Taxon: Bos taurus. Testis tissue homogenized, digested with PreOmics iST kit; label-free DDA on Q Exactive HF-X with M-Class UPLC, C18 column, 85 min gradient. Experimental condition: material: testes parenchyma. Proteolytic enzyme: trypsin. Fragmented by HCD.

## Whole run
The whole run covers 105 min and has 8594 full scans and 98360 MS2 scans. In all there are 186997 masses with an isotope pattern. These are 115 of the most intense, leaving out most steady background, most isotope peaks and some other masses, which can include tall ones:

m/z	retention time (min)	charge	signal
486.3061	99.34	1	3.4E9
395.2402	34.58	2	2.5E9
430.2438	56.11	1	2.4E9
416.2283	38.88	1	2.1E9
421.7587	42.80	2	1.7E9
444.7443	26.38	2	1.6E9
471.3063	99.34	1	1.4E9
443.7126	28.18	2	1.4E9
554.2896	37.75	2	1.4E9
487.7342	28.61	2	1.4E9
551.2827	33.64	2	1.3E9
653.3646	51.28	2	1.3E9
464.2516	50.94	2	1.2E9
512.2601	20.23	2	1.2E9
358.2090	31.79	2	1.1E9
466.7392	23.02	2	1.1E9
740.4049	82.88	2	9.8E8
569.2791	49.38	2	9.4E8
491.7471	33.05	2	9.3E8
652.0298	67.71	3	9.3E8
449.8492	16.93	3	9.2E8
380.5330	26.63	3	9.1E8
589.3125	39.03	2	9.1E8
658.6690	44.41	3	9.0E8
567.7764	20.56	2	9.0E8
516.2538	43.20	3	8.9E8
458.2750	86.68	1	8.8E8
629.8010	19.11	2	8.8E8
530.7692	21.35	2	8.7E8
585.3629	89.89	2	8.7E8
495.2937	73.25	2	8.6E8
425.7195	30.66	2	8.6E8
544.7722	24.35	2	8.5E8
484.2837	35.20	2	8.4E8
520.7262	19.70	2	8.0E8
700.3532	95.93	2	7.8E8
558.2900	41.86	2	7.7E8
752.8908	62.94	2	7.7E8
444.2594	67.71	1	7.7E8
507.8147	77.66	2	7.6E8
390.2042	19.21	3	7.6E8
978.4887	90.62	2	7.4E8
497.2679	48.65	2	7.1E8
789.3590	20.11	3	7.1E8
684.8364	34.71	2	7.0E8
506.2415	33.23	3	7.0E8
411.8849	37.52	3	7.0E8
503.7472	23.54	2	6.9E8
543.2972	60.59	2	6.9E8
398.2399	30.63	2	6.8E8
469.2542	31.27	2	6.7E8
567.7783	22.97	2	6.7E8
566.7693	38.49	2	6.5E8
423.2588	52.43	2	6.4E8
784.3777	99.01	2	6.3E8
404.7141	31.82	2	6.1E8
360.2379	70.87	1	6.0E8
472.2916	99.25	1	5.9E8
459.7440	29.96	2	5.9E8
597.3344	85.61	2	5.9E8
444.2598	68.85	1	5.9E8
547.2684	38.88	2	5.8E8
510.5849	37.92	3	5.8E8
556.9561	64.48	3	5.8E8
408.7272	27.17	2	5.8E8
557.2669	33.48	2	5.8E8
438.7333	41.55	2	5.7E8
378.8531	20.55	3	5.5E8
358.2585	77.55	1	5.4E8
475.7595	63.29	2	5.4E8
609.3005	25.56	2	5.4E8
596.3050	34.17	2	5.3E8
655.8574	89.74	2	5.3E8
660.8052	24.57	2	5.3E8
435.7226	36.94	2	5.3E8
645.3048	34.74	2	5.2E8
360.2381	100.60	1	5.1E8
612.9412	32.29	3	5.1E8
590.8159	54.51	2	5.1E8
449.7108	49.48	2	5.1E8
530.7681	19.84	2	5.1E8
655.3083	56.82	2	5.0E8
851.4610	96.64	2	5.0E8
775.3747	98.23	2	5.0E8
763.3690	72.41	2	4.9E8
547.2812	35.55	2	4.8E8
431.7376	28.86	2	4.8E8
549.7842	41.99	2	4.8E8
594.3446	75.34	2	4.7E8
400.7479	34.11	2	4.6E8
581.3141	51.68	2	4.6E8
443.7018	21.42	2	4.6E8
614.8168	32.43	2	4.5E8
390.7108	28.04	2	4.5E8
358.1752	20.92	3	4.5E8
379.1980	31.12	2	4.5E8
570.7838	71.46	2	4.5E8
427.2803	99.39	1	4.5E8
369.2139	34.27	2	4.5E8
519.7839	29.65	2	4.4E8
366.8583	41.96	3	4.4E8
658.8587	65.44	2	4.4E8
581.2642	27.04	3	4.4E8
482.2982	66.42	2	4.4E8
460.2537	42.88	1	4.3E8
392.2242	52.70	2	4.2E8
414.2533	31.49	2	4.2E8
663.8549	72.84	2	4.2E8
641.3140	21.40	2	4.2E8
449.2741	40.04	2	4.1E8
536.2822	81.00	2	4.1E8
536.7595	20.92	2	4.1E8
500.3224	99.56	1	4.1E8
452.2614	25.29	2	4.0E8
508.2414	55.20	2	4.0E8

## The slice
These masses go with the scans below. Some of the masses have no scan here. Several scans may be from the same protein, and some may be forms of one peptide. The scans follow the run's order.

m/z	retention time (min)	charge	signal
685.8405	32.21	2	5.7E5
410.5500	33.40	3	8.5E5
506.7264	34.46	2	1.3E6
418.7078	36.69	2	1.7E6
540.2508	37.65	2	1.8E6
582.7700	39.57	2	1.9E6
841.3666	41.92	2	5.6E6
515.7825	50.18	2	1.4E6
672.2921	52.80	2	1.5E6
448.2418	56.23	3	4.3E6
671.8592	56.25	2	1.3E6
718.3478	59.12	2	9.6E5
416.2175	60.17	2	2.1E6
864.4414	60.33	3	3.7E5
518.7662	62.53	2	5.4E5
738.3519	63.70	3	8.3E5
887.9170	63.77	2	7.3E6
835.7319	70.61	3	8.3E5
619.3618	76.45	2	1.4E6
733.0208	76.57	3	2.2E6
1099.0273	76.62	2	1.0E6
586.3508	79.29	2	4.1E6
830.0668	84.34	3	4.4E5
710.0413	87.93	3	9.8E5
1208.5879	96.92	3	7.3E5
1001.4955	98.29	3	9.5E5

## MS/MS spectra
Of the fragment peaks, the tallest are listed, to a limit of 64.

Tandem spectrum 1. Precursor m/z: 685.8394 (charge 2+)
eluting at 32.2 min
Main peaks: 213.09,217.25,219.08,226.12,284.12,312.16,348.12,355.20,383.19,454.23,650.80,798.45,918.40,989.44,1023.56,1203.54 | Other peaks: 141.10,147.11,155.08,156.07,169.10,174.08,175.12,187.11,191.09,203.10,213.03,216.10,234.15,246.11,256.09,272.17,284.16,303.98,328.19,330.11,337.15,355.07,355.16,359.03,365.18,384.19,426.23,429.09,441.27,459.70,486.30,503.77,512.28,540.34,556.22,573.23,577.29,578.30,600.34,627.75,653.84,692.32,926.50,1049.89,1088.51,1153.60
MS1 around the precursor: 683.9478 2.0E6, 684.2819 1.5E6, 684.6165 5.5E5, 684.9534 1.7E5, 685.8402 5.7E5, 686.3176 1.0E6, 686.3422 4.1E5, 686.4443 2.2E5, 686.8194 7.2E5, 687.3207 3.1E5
Possible identities: {"M(+15.99)AEPQPTGGTIPR": 0.99}
Source protein: Receptor (Chemosensory) transporter protein 4 (RTP4, Q2HJD9)
Identified fragments: 1023.56 y10 | 798.45 y8 | 219.08 b2 | 348.12 b3 | 175.12 y1 | 512.28 y10 2+ | 191.09 a2 | 272.17 y2 | 155.08 b2-CH4SO | 926.50 y9 | 337.15 internal-EPQ-H2O | 600.34 y6 | 355.16 internal-EPQ | 573.23 b5 | 653.84 parent-CH4SO 2+ | 330.11 b3-H2O | 384.19 internal-QPTG | 503.77 y10-NH3 2+
Likely also present: APDVAPEDVDESK, charge 2, m/z 686.32; its peaks: 147.11 y1 | 169.10 b2 | 234.15 y2 | 284.12 b3 | 383.19 b4 | 454.23 b5 | 577.29 y5 | 918.40 y8 | 989.44 y9 | 1088.51 y10 | 1203.54 y11

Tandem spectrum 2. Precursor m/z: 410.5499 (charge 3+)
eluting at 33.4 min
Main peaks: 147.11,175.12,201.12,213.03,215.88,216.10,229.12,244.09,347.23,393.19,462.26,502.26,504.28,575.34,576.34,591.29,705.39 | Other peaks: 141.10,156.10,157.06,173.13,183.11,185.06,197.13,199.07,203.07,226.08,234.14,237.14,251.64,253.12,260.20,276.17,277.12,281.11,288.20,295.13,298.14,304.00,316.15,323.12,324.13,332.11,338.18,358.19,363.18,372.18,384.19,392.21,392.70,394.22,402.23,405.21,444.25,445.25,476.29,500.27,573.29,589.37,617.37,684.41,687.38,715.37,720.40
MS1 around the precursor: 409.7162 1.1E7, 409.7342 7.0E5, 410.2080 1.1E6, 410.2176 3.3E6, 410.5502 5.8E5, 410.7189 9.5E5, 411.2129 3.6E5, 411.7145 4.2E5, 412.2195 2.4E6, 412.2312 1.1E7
Possible identities: {"KLEELDPETR": 0.90}
Source protein: Large ribosomal subunit protein mL54 (MRPL54, F1N148)
Identified fragments: 175.12 y1 | 502.26 y4 | 251.64 y4 2+ | 276.17 y2 | 500.27 b4 | 405.21 y3

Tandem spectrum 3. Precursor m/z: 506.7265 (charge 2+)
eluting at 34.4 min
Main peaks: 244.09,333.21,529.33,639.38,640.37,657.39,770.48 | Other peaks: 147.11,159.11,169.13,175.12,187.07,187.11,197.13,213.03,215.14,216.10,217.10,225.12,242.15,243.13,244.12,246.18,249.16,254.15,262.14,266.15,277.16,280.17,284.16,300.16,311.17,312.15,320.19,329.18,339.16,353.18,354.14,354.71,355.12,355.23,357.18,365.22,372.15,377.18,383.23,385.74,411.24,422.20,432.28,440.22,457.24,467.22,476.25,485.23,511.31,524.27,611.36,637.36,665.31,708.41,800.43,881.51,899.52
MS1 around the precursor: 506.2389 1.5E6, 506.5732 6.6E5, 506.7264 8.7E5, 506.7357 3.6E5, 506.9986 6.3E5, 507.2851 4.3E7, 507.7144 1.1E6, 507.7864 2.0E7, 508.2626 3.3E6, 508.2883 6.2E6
Possible identities: no reliable match
Part of the spectrum fits: GGEIQPVSVK, charge 2, m/z 507.28; its peaks: 147.11 y1 | 244.09 b3 | 246.18 y2 | 333.21 y3 | 357.18 b4 | 432.28 y4 | 485.23 b5 | 529.33 y5 | 657.39 y6 | 770.48 y7 | 899.52 y8

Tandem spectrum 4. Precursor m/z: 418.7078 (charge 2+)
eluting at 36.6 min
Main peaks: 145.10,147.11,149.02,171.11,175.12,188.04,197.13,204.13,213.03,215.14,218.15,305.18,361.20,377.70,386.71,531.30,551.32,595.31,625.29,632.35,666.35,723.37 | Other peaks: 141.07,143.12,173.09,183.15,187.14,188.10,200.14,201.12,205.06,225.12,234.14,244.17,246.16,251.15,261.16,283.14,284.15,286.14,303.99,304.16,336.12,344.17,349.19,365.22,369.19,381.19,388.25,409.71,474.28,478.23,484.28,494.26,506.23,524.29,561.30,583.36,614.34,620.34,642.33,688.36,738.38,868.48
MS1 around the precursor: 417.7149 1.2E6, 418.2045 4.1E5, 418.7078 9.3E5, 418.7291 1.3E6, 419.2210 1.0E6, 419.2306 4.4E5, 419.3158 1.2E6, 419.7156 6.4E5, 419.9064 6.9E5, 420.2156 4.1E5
Possible identities: {"GM(+15.99)TGIWR": 0.99}
Source protein: Chloride intracellular channel protein 4 (CLIC4, Q9XSA7)
Identified fragments: 632.35 y5 | 531.30 y4 | 175.12 y1 | 386.71 parent-CH4SO 2+ | 361.20 y2 | 205.06 b2 | 614.34 y5-H2O | 474.28 y3 | 141.07 b2-CH4SO | 381.19 y6-H2O 2+ | 344.17 y2-NH3

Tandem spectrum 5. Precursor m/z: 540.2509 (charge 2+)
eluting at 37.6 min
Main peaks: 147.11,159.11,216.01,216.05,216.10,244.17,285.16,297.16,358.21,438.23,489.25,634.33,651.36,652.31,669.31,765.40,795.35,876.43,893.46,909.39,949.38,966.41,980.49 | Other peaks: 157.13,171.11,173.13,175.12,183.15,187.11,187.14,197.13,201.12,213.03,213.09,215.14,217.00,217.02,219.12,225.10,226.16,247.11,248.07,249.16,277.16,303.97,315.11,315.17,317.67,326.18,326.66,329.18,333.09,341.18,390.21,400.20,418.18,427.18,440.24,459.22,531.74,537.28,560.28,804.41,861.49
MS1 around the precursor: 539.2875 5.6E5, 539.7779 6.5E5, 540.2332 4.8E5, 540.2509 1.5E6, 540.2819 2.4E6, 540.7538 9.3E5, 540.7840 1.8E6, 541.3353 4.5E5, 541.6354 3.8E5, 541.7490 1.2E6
Possible identities: {"IGN(+0.98)C(+57.02)PFSQR": 0.98}
Source protein: Chloride intracellular channel protein 4 (CLIC4, Q9XSA7) (or a close relative)
Identified fragments: 634.33 y5 | 966.41 y8 | 909.39 y7 | 949.38 y8-NH3 | 175.12 y1 | 390.21 y3 | 171.11 b2 | 317.67 y5 2+ | 537.28 y4 | 531.74 parent-NH3 2+ | 333.09 internal-GN(+0.98)C(+57.02)

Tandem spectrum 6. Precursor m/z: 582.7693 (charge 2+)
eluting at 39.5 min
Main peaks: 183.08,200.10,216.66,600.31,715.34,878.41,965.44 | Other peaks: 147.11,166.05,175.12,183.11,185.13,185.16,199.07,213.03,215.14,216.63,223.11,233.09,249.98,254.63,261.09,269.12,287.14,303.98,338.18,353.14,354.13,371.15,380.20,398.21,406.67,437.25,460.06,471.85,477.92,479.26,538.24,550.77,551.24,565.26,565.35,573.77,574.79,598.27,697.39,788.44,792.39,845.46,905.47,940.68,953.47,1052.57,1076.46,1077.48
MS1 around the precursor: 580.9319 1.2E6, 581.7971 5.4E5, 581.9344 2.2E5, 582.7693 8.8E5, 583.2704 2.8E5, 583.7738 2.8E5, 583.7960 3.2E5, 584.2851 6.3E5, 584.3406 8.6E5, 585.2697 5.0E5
Possible identities: {"AQSYDYVYR": 0.99}
Source protein: Acetoacetyl-CoA synthetase (AACS, A0A3Q1MCE5)
Identified fragments: 965.44 y7 | 200.10 b2 | 183.08 b2-NH3 | 600.31 y4 | 715.34 y5 | 878.41 y6 | 175.12 y1 | 437.25 y3 | 338.18 y2 | 287.14 b3 | 573.77 parent-H2O 2+ | 269.12 b3-H2O

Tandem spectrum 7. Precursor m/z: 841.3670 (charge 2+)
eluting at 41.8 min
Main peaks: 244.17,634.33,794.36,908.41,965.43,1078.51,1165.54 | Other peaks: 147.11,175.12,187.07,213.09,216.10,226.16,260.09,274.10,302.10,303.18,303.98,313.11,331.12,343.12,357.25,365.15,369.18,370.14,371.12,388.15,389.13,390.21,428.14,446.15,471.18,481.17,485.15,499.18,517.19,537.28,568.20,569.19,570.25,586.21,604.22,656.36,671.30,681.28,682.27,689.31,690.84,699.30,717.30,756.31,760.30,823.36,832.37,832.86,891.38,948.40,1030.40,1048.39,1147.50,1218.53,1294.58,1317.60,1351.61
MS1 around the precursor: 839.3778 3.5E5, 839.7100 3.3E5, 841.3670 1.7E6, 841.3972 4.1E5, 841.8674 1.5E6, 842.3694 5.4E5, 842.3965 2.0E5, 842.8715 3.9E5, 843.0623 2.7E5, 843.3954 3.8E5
Against scan 5, this peptide measures about 602.23 Da heavier. Recurring here: that scan's y1, y3, y4 and y5.
Possible identities: {"AGSDGESIGNC(+57.02)PFSQR": 0.99}
Source protein: Chloride intracellular channel protein 4 (CLIC4, Q9XSA7)
Identified fragments: 965.43 y8 | 634.33 y5 | 1165.54 y10 | 1078.51 y9 | 794.36 y6 | 908.41 y7 | 390.21 y3 | 499.18 b6-H2O | 1351.61 y12 | 175.12 y1 | 699.30 b8-H2O | 331.12 b4 | 604.22 b7 | 303.18 y2 | 517.19 b6 | 586.21 b7-H2O | 187.07 internal-GE | 302.10 internal-DGE | 832.86 parent-NH3 2+ | 313.11 b4-H2O | 1294.58 y11 | 717.30 b8 | 832.37 parent-H2O 2+ | 948.40 y8-NH3 | 689.31 a8 | 1048.39 b11 | 537.28 y4 | 370.14 b5-H2O | 389.13 internal-SDGE | 260.09 internal-GSD | 388.15 b5 | 216.10 b3 | 1030.40 b11-H2O | 756.31 b9-H2O | 891.38 y7-NH3 | 274.10 internal-GES

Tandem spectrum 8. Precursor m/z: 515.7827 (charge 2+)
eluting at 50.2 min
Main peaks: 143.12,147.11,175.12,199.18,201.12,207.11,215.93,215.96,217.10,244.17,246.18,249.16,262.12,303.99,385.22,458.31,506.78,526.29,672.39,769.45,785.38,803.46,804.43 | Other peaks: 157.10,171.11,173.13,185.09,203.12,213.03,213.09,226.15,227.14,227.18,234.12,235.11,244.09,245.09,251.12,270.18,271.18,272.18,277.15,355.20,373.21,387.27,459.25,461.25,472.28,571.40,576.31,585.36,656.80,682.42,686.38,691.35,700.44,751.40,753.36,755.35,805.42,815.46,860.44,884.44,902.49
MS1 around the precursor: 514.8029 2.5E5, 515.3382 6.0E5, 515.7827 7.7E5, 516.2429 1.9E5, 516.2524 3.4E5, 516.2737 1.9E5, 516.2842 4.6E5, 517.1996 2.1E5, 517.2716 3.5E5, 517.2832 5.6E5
Possible identities: {"FNPSIVEPK": 0.99}
Source protein: Nuclear factor NF-kappa-B p100 subunit (NFKB2, A0AAA9T421)
Identified fragments: 769.45 y7 | 244.17 y2 | 506.78 parent-H2O 2+ | 385.22 y7 2+ | 262.12 b2 | 147.11 y1 | 672.39 y6 | 526.29 internal-PSIVE | 245.09 b2-NH3 | 472.28 y4 | 355.20 y3-H2O | 585.36 y5 | 226.15 y2-H2O | 227.14 y2-NH3 | 234.12 a2 | 884.44 b8 | 373.21 y3
Likely also present: QSDELALVR, charge 2, m/z 515.78; its peaks: 175.12 y1 | 387.27 y3 | 458.31 y4 | 571.40 y5 | 815.46 y7 | 902.49 y8

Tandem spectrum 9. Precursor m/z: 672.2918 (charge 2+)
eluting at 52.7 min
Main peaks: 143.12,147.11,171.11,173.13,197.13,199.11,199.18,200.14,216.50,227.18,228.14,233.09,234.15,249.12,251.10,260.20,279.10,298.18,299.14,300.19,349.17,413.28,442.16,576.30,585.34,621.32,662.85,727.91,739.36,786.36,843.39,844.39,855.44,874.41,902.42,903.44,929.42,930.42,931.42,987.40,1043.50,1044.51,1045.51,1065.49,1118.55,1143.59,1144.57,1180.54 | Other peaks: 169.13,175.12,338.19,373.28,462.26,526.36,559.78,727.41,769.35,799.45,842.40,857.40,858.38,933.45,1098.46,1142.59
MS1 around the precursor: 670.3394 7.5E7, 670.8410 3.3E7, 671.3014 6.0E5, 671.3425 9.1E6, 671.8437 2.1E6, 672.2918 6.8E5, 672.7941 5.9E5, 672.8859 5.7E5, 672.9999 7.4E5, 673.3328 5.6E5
Possible identities: {"YDYYYNIDSK": 0.99}
Source protein: IQ motif containing GTPase activating protein 2 (IQGAP2, A0AAA9TLU6)
Identified fragments: 739.36 y6 | 279.10 b2 | 902.42 y7 | 1065.49 y8 | 251.10 a2 | 147.11 y1 | 576.30 y5 | 442.16 b3 | 349.17 y3 | 1180.54 y9 | 234.15 y2 | 462.26 y4

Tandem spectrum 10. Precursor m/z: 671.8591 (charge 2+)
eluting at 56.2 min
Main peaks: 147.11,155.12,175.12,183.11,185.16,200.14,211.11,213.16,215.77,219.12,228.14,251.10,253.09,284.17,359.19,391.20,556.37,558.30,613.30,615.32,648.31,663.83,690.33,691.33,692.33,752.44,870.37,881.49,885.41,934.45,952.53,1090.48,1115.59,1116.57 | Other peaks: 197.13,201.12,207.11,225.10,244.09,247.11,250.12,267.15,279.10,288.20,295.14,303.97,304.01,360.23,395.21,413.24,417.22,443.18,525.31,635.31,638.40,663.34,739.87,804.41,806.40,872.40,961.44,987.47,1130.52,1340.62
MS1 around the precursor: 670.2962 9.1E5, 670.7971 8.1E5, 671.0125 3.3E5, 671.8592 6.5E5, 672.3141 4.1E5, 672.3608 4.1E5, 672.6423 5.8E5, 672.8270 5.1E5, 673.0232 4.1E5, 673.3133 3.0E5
Possible identities: {"LNYAENLLQHK": 0.99}
Source protein: Acetoacetyl-CoA synthetase (AACS, A0A3Q1MCE5)
Identified fragments: 228.14 b2 | 952.53 y8 | 881.49 y7 | 200.14 a2 | 147.11 y1 | 1115.59 y9 | 284.17 y2 | 558.30 y9 2+ | 615.32 y10 2+ | 391.20 b3 | 752.44 y6 | 211.11 b2-NH3 | 525.31 y4 | 638.40 y5 | 663.34 parent-NH3 2+ | 395.21 y3-NH3 | 267.15 y2-NH3

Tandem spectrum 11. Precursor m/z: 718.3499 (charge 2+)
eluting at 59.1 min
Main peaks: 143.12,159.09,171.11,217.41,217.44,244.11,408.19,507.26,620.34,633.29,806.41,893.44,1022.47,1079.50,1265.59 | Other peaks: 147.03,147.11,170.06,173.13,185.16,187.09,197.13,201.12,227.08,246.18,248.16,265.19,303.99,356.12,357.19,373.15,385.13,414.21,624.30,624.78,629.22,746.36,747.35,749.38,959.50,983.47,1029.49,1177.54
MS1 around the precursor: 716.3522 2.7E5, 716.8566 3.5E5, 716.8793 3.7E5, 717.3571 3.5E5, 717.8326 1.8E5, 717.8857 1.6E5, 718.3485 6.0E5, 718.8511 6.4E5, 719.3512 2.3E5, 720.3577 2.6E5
Possible identities: {"AVWGESGELVC(+57.02)TK": 0.99}
Source protein: Acetoacetyl-CoA synthetase (AACS, A0A3Q1MCE5)
Identified fragments: 159.09 imm. W | 1079.50 y10 | 893.44 y8 | 408.19 y3 | 806.41 y7 | 143.12 a2 | 1265.59 y11 | 507.26 y4 | 244.11 internal-WG | 1022.47 y9 | 633.29 y11 2+ | 620.34 y5 | 171.11 b2 | 624.78 y11-NH3 2+ | 147.11 y1 | 373.15 internal-WGE | 749.38 y6 | 414.21 b4 | 248.16 y2 | 624.30 y11-H2O 2+ | 357.19 b3

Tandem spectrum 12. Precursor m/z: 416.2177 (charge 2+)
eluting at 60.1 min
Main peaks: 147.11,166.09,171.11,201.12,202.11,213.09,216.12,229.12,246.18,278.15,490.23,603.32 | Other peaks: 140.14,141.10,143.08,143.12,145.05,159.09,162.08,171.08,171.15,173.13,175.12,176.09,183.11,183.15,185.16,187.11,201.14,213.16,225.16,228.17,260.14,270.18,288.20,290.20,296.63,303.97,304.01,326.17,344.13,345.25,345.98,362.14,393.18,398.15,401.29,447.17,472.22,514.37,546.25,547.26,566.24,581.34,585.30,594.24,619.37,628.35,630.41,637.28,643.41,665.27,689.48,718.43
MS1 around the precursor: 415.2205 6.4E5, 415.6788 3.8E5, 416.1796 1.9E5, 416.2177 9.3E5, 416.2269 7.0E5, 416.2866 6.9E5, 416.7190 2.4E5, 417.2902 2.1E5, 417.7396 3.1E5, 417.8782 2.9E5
Possible identities: {"DLLPDMK": 0.98}
Source protein: RNASET2 protein (RNASET2, Q0III8)
Identified fragments: 201.12 a2 | 490.23 y4 | 229.12 b2 | 278.15 y2 | 147.11 y1 | 603.32 y5 | 344.13 internal-PDM | 393.18 y3 | 326.17 internal-LPD | 585.30 y5-H2O | 260.14 y2-H2O | 472.22 y4-H2O

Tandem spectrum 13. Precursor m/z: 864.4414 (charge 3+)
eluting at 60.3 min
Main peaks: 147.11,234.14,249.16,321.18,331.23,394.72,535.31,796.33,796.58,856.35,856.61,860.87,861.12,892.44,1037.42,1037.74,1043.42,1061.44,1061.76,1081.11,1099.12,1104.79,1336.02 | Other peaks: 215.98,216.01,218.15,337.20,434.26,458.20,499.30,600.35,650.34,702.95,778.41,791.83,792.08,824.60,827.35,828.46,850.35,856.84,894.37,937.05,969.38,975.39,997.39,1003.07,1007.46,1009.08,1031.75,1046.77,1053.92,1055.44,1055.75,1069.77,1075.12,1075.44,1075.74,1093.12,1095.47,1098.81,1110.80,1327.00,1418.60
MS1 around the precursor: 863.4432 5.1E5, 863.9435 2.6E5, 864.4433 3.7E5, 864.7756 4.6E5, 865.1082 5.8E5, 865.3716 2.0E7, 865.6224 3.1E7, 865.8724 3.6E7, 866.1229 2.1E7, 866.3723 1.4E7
Possible identities: {"LQEANAQLAEQAGPQDVEVTPVQR": 0.60, "none of these": 0.40}
Source protein: LLGL scribble cell polarity complex component 1 (LLGL1, E1BMF9), if the peptide is right
Identified fragments: 828.46 y7 | 499.30 y4 | 600.35 y5

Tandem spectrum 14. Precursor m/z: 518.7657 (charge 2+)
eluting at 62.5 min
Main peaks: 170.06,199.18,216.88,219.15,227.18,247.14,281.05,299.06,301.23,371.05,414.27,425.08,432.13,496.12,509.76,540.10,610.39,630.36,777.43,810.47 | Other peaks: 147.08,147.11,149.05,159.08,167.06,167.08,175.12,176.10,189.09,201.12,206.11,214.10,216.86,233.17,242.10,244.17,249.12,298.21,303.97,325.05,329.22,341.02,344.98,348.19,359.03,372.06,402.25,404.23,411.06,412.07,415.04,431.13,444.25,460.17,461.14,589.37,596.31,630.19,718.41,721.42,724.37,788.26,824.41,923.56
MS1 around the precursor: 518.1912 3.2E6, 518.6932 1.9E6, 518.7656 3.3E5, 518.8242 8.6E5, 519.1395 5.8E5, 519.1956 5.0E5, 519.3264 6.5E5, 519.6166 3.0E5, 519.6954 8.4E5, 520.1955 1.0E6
Possible identities: {"QMFIDNIR": 0.90}
Source protein: IQ motif containing GTPase activating protein 2 (IQGAP2, A0AAA9TLU6)
Identified fragments: 777.43 y6 | 630.36 y5 | 509.76 parent-H2O 2+ | 175.12 y1 | 402.25 y3 | 242.10 b2-H2O
Likely also present: LLAEPVPGIK, charge 2, m/z 518.82; its peaks: 147.11 y1 | 227.18 b2 | 298.21 b3 | 414.27 y4 | 610.39 y6 | 810.47 y8 | 923.56 y9

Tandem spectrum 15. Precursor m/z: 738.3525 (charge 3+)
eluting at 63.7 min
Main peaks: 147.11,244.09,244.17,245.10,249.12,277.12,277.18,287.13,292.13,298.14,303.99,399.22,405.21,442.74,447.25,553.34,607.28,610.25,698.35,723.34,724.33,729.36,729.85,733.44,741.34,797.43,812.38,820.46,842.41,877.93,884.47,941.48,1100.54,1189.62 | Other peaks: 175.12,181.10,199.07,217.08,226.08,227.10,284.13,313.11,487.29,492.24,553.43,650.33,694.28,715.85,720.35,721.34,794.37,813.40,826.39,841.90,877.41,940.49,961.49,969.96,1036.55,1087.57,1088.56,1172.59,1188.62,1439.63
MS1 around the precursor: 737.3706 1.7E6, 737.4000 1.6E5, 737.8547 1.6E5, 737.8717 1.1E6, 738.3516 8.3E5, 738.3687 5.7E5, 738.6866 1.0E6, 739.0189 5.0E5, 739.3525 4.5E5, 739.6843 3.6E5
Possible identities: {"ENSPEALAETASESPM(+15.99)PPLAR": 0.90}
Source protein: Na(+)/H(+) exchange regulatory cofactor NHE-RF1 (NHERF1, Q3SZK8)
Identified fragments: 797.43 y7 | 553.34 y5 | 399.22 y7 2+ | 884.47 y8 | 1100.54 y10 | 733.44 y7-CH4SO | 442.74 y8 2+ | 277.18 y5 2+ | 820.46 y8-CH4SO | 298.14 internal-PEA | 610.25 b6-H2O | 741.34 b7 | 244.09 b2 | 812.38 b8 | 313.11 b3-H2O | 175.12 y1 | 226.08 b2-H2O | 1036.55 y10-CH4SO | 794.37 b8-H2O

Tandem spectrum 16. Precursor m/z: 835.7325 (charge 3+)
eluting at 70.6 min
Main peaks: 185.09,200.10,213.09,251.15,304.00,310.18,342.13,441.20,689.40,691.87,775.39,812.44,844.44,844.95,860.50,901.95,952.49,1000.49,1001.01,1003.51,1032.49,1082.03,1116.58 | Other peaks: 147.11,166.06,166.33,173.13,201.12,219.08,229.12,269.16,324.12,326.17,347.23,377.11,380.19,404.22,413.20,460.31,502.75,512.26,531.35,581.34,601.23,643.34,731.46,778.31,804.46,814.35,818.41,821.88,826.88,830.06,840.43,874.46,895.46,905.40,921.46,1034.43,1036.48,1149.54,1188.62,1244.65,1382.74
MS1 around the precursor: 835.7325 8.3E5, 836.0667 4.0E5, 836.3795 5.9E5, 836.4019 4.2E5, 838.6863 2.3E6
Possible identities: {"DPEVC(+57.02)TDPVQLTTHAM(+15.99)GVNIYK isolated at M+1": 0.85, "DPEVC(+57.02)TDP(+15.99)VQLTTHAMGVNIYK isolated at M+1": 0.05}
Same sequence; the site is what is uncertain.
Source protein: Large ribosomal subunit protein mL54 (MRPL54, F1N148)
Identified fragments under the best match: 342.13 b3 | 1032.49 y18 2+ | 441.20 b4 | 844.44 y15 2+ | 213.09 b2 | 952.49 y17 2+ | 310.18 y2 | 185.09 a2 | 901.95 y16 2+ | 1082.03 y19 2+ | 812.44 y15-CH4SO 2+ | 413.20 a4 | 147.11 y1 | 601.23 b5 | 324.12 b3-H2O | 377.11 internal-C(+57.02)TD | 840.43 y7 | 326.17 internal-PEV

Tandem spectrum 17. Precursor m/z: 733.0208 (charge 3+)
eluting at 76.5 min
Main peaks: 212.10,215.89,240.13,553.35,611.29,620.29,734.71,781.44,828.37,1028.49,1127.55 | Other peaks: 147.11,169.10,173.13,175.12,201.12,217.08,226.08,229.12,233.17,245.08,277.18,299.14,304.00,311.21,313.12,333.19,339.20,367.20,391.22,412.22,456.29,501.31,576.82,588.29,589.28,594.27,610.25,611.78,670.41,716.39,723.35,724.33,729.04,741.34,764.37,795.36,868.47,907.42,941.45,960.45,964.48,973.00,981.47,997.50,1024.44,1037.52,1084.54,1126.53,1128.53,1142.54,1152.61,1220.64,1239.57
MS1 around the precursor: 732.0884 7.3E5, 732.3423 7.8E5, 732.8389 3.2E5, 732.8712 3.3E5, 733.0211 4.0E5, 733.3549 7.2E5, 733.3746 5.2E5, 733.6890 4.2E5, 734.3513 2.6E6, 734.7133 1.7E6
Compared with scan 15, the neutral mass is about 16.00 Da lighter. Recurring here: scan 15's b7, y1, y5 and y5 2+. Shifted by that mass, divided by the ion's charge: scan 15's y7 to 781.44, y7 2+ to 391.22, y8 to 868.47, y10 to 1084.54.
Possible identities: {"ENSPEALAETASESPMPPLAR": 0.90}
Source protein: Na(+)/H(+) exchange regulatory cofactor NHE-RF1 (NHERF1, Q3SZK8)
Identified fragments: 620.29 y12-NH3 2+ | 781.44 y7 | 553.35 y5 | 868.47 y8 | 741.34 b7 | 277.18 y5 2+ | 299.14 internal-NSP | 724.33 b7-NH3 | 1084.54 y10 | 175.12 y1 | 610.25 b6-H2O | 391.22 y7 2+ | 456.29 y4 | 795.36 b8-NH3 | 226.08 b2-H2O | 997.50 y9 | 313.12 b3-H2O | 1024.44 b10-H2O

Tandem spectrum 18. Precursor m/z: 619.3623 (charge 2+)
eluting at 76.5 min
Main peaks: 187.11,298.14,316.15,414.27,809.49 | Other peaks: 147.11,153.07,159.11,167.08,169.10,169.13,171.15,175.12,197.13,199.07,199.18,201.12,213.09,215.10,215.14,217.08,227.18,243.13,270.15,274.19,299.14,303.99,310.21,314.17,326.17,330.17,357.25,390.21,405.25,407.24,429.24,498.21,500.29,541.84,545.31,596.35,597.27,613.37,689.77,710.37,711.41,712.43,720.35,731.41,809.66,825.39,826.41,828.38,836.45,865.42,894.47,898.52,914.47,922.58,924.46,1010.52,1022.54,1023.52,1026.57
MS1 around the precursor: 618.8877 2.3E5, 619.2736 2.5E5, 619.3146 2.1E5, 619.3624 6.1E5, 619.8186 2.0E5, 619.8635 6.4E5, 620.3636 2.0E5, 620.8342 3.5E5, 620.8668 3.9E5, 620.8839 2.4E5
Possible identities: {"VSELPVIPEVR": 0.99}
Source protein: Receptor (Chemosensory) transporter protein 4 (RTP4, Q2HJD9)
Identified fragments: 809.49 y7 | 298.14 b3-H2O | 187.11 b2 | 316.15 b3 | 500.29 y4 | 169.10 b2-H2O | 405.25 y7 2+ | 197.13 internal-PV | 613.37 y5 | 175.12 y1 | 330.17 internal-SEL | 429.24 b4 | 922.58 y8 | 712.43 y6 | 215.14 internal-EL-CO | 274.19 y2 | 326.17 internal-PEV | 169.13 internal-PV-CO | 199.07 internal-SE-H2O | 310.21 internal-LPV | 159.11 a2 | 217.08 internal-SE | 243.13 internal-EL
Likely also present: DVVVDLVC(+57.02)YR, charge 2, m/z 619.31; its peaks: 215.10 b2 | 314.17 b3 | 498.21 y3 | 710.37 y5 | 825.39 y6 | 924.46 y7

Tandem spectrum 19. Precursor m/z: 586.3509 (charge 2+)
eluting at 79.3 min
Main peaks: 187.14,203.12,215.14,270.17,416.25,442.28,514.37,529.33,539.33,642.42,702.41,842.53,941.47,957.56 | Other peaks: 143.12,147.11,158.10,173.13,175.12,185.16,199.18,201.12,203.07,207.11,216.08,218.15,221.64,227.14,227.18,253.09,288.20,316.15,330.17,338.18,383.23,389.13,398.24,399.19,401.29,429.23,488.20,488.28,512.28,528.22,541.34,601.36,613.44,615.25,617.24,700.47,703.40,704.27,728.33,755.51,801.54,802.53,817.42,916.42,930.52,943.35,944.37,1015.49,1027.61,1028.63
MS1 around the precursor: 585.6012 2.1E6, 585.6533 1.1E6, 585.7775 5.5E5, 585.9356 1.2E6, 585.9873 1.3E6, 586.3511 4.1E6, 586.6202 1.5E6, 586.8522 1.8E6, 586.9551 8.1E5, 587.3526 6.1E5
Possible identities: {"TLDSLLLPTAK": 0.99}
Source protein: IQ motif containing GTPase activating protein 2 (IQGAP2, A0AAA9TLU6)
Identified fragments: 187.14 a2 | 416.25 y4 | 957.56 y9 | 215.14 b2 | 642.42 y6 | 529.33 y5 | 842.53 y8 | 330.17 b3 | 755.51 y7 | 201.12 y2-NH3 | 398.24 y4-H2O | 316.15 internal-LDS | 399.19 b4-H2O | 218.15 y2 | 429.23 internal-LDSL | 383.23 internal-LPTA | 199.18 internal-LL-CO | 147.11 y1 | 227.18 internal-LL | 203.07 internal-DS
Likely also present: LSFQHDPETSVLILR, charge 3, m/z 585.65; its peaks: 175.12 y1 | 288.20 y2 | 401.29 y3 | 514.37 y4 | 613.44 y5 | 700.47 y6 | 728.33 b6 | 1027.61 y9

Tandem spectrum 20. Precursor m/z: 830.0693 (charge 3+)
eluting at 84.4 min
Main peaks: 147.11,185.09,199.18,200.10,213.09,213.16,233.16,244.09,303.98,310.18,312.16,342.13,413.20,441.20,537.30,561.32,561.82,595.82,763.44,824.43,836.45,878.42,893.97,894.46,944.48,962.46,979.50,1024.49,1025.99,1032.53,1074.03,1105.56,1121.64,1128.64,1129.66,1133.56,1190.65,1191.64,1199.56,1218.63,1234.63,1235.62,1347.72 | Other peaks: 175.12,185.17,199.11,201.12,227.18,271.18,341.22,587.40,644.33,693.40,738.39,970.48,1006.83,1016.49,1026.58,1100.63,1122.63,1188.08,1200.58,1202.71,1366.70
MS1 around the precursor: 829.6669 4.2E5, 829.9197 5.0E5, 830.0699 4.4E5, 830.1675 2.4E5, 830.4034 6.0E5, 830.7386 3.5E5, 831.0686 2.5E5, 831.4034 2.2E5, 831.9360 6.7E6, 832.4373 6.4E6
Possible identities: {"DPEVC(+57.02)TDPVQLTTHAMGVNIYK": 0.99}
Source protein: Large ribosomal subunit protein mL54 (MRPL54, F1N148)
Identified fragments: 342.13 b3 | 836.45 y15 2+ | 1024.49 y18 2+ | 213.09 b2 | 441.20 b4 | 147.11 y1 | 310.18 y2 | 944.48 y17 2+ | 1074.03 y19 2+ | 824.43 y7 | 312.16 internal-DPV | 1234.63 y11 | 1133.56 y10 | 413.20 a4 | 537.30 y4 | 893.97 y16 2+ | 1347.72 y12 | 1032.53 y9 | 185.09 a2 | 341.22 internal-VQL | 693.40 y6 | 738.39 y13 2+

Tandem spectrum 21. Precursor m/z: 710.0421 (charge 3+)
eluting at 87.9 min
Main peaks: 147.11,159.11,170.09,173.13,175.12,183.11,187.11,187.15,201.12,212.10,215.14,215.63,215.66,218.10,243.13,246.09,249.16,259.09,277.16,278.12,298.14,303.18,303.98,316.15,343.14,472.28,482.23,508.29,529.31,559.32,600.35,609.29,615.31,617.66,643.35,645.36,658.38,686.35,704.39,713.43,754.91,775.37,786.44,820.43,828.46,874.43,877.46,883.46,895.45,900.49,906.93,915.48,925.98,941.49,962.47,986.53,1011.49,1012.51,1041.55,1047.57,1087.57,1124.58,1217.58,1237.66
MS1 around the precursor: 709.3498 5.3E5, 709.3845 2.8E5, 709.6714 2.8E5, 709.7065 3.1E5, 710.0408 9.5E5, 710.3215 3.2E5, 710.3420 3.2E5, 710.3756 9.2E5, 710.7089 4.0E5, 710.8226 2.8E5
Possible identities: {"SVIELDSPTVTAEQVAAIER": 0.90, "LYPNMTAVLLHNTQLDQR isolated at M+1": 0.05}
Another sequence also explains some of the peaks.
Source protein: Alanyl-tRNA editing protein Aarsd1 (AARSD1, Q32LK1)
Identified fragments under the best match: 559.32 y5 | 175.12 y1 | 1087.57 y10 | 187.11 b2 | 1041.55 b10 | 986.53 y9 | 786.44 y7 | 915.48 y8 | 159.11 a2 | 1124.58 b11-H2O | 658.38 y6

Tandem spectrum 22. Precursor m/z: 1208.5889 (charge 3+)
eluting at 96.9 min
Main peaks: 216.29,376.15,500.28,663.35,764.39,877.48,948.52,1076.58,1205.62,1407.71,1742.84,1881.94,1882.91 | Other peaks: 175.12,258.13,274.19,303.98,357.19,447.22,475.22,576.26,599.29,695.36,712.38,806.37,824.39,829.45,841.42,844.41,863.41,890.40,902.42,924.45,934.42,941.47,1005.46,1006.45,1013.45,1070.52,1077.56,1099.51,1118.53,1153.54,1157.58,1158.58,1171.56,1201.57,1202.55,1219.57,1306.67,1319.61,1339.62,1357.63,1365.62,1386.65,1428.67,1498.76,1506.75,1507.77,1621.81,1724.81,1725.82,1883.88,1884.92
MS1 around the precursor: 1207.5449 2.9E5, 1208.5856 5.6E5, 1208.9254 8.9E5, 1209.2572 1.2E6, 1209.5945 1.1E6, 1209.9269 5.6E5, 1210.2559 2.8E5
Possible identities: {"AWVNQLETQTGEASNLPYDVTTEQALTYPEVR": 0.99}
Source protein: IQ motif containing GTPase activating protein 2 (IQGAP2, A0AAA9TLU6)
Identified fragments: 500.28 y4 | 663.35 y5 | 764.39 y6 | 877.48 y7 | 1881.94 y16 | 1407.71 y12 | 1742.84 b16 | 948.52 y8 | 1205.62 y10 | 1076.58 y9 | 376.15 internal-PYD | 1306.67 y11 | 274.19 y2 | 841.42 b7 | 941.47 y16 2+ | 175.12 y1 | 712.38 b6 | 1171.56 b10 | 258.13 b2 | 1725.82 b16-NH3 | 475.22 internal-PYDV | 824.39 b7-NH3 | 1357.63 b12 | 1070.52 b9 | 599.29 b5 | 1724.81 b16-H2O | 357.19 b3 | 576.26 internal-PYDVT | 924.45 b8-H2O | 695.36 b6-NH3 | 1621.81 y14 | 1428.67 b13 | 1339.62 b12-H2O

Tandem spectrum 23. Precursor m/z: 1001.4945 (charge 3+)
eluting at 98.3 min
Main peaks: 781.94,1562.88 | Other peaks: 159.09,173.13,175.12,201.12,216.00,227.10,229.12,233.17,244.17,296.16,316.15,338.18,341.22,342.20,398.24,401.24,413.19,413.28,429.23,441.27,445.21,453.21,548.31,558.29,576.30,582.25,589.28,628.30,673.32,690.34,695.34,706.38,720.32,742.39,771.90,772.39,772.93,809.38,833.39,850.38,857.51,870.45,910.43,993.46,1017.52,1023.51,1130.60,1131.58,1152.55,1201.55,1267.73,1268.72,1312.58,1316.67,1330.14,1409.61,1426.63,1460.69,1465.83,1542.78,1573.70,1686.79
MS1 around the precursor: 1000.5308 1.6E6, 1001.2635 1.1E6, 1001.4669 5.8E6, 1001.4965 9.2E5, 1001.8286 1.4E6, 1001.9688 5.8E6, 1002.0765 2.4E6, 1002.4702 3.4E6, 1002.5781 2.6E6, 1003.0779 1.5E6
Possible identities: {"EGQDVVLKPDSEYPEWLFQMNVGPPK": 0.90}
Source protein: Large ribosomal subunit protein mL54 (MRPL54, F1N148)
Identified fragments: 1017.52 y9 | 341.22 y3 | 398.24 y4 | 1130.60 y10 | 870.45 y8 | 1460.69 b13 | 742.39 y7 | 1542.78 y13 | 1686.79 b15 | 159.09 imm. W | 1316.67 y11 | 244.17 y2 | 771.90 y13 2+ | 628.30 b6
Likely also present: SLDLFNC(+57.02)EITNLEDYR, charge 2, m/z 1001.47; its peaks: 175.12 y1 | 201.12 b2 | 316.15 b3 | 338.18 y2 | 429.23 b4 | 453.21 y3 | 576.30 b5 | 582.25 y4 | 690.34 b6 | 695.34 y5 | 809.38 y6 | 850.38 b7 | 910.43 y7 | 1023.51 y8 | 1152.55 y9 | 1312.58 y10 | 1426.63 y11 | 1573.70 y12

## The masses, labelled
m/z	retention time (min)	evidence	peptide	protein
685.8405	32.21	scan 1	M(+15.99)AEPQPTGGTIPR	RTP4
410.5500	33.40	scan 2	KLEELDPETR	MRPL54
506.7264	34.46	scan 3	unassigned	-
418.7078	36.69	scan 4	GM(+15.99)TGIWR	CLIC4
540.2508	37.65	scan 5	IGN(+0.98)C(+57.02)PFSQR	CLIC4 (or a close relative)
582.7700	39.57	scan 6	AQSYDYVYR	AACS
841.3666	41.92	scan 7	AGSDGESIGNC(+57.02)PFSQR	CLIC4
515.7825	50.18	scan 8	FNPSIVEPK	NFKB2
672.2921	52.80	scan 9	YDYYYNIDSK	IQGAP2
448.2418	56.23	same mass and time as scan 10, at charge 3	LNYAENLLQHK	AACS
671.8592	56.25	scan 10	LNYAENLLQHK	AACS
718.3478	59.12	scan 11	AVWGESGELVC(+57.02)TK	AACS
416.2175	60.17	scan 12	DLLPDMK	RNASET2
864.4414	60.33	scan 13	LQEANAQLAEQAGPQDVEVTPVQR (uncertain)	LLGL1, if the peptide is right
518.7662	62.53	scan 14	QMFIDNIR	IQGAP2
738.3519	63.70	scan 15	ENSPEALAETASESPM(+15.99)PPLAR	NHERF1
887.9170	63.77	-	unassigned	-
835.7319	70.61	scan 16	DPEVC(+57.02)TDPVQLTTHAM(+15.99)GVNIYK isolated at M+1 (site uncertain)	MRPL54
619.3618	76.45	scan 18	VSELPVIPEVR	RTP4
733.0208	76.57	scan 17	ENSPEALAETASESPMPPLAR	NHERF1
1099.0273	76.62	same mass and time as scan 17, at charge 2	ENSPEALAETASESPMPPLAR	NHERF1
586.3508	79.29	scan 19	TLDSLLLPTAK	IQGAP2
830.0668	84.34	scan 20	DPEVC(+57.02)TDPVQLTTHAMGVNIYK	MRPL54
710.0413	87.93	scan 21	SVIELDSPTVTAEQVAAIER	AARSD1
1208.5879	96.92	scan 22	AWVNQLETQTGEASNLPYDVTTEQALTYPEVR	IQGAP2
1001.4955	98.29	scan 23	EGQDVVLKPDSEYPEWLFQMNVGPPK	MRPL54

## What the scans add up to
- Scans 1 and 18: 2 peptides of Receptor (Chemosensory) transporter protein 4 (RTP4, Q2HJD9). These scans cover residues 143-153 and 340-352 of its 565 residues.
- Scans 2, 16, 20 and 23: 3 peptides of Large ribosomal subunit protein mL54 (MRPL54, F1N148). These scans cover residues 58-115 of its 138 residues.
- Scans 4, 5 and 7: 3 peptides of Chloride intracellular channel protein 4 (CLIC4, Q9XSA7). These scans cover residues 25-40 and 213-219 of its 253 residues. 1 of the peptides could also come from a close relative.
- Scans 6, 10 and 11: 3 peptides of Acetoacetyl-CoA synthetase (AACS, A0A3Q1MCE5). These scans cover residues 99-109, 416-424 and 477-489 of its 672 residues.
- Scans 9, 14, 19 and 22: 4 peptides of IQ motif containing GTPase activating protein 2 (IQGAP2, A0AAA9TLU6). These scans cover residues 476-486, 613-622, 719-726 and 1014-1045 of its 1579 residues.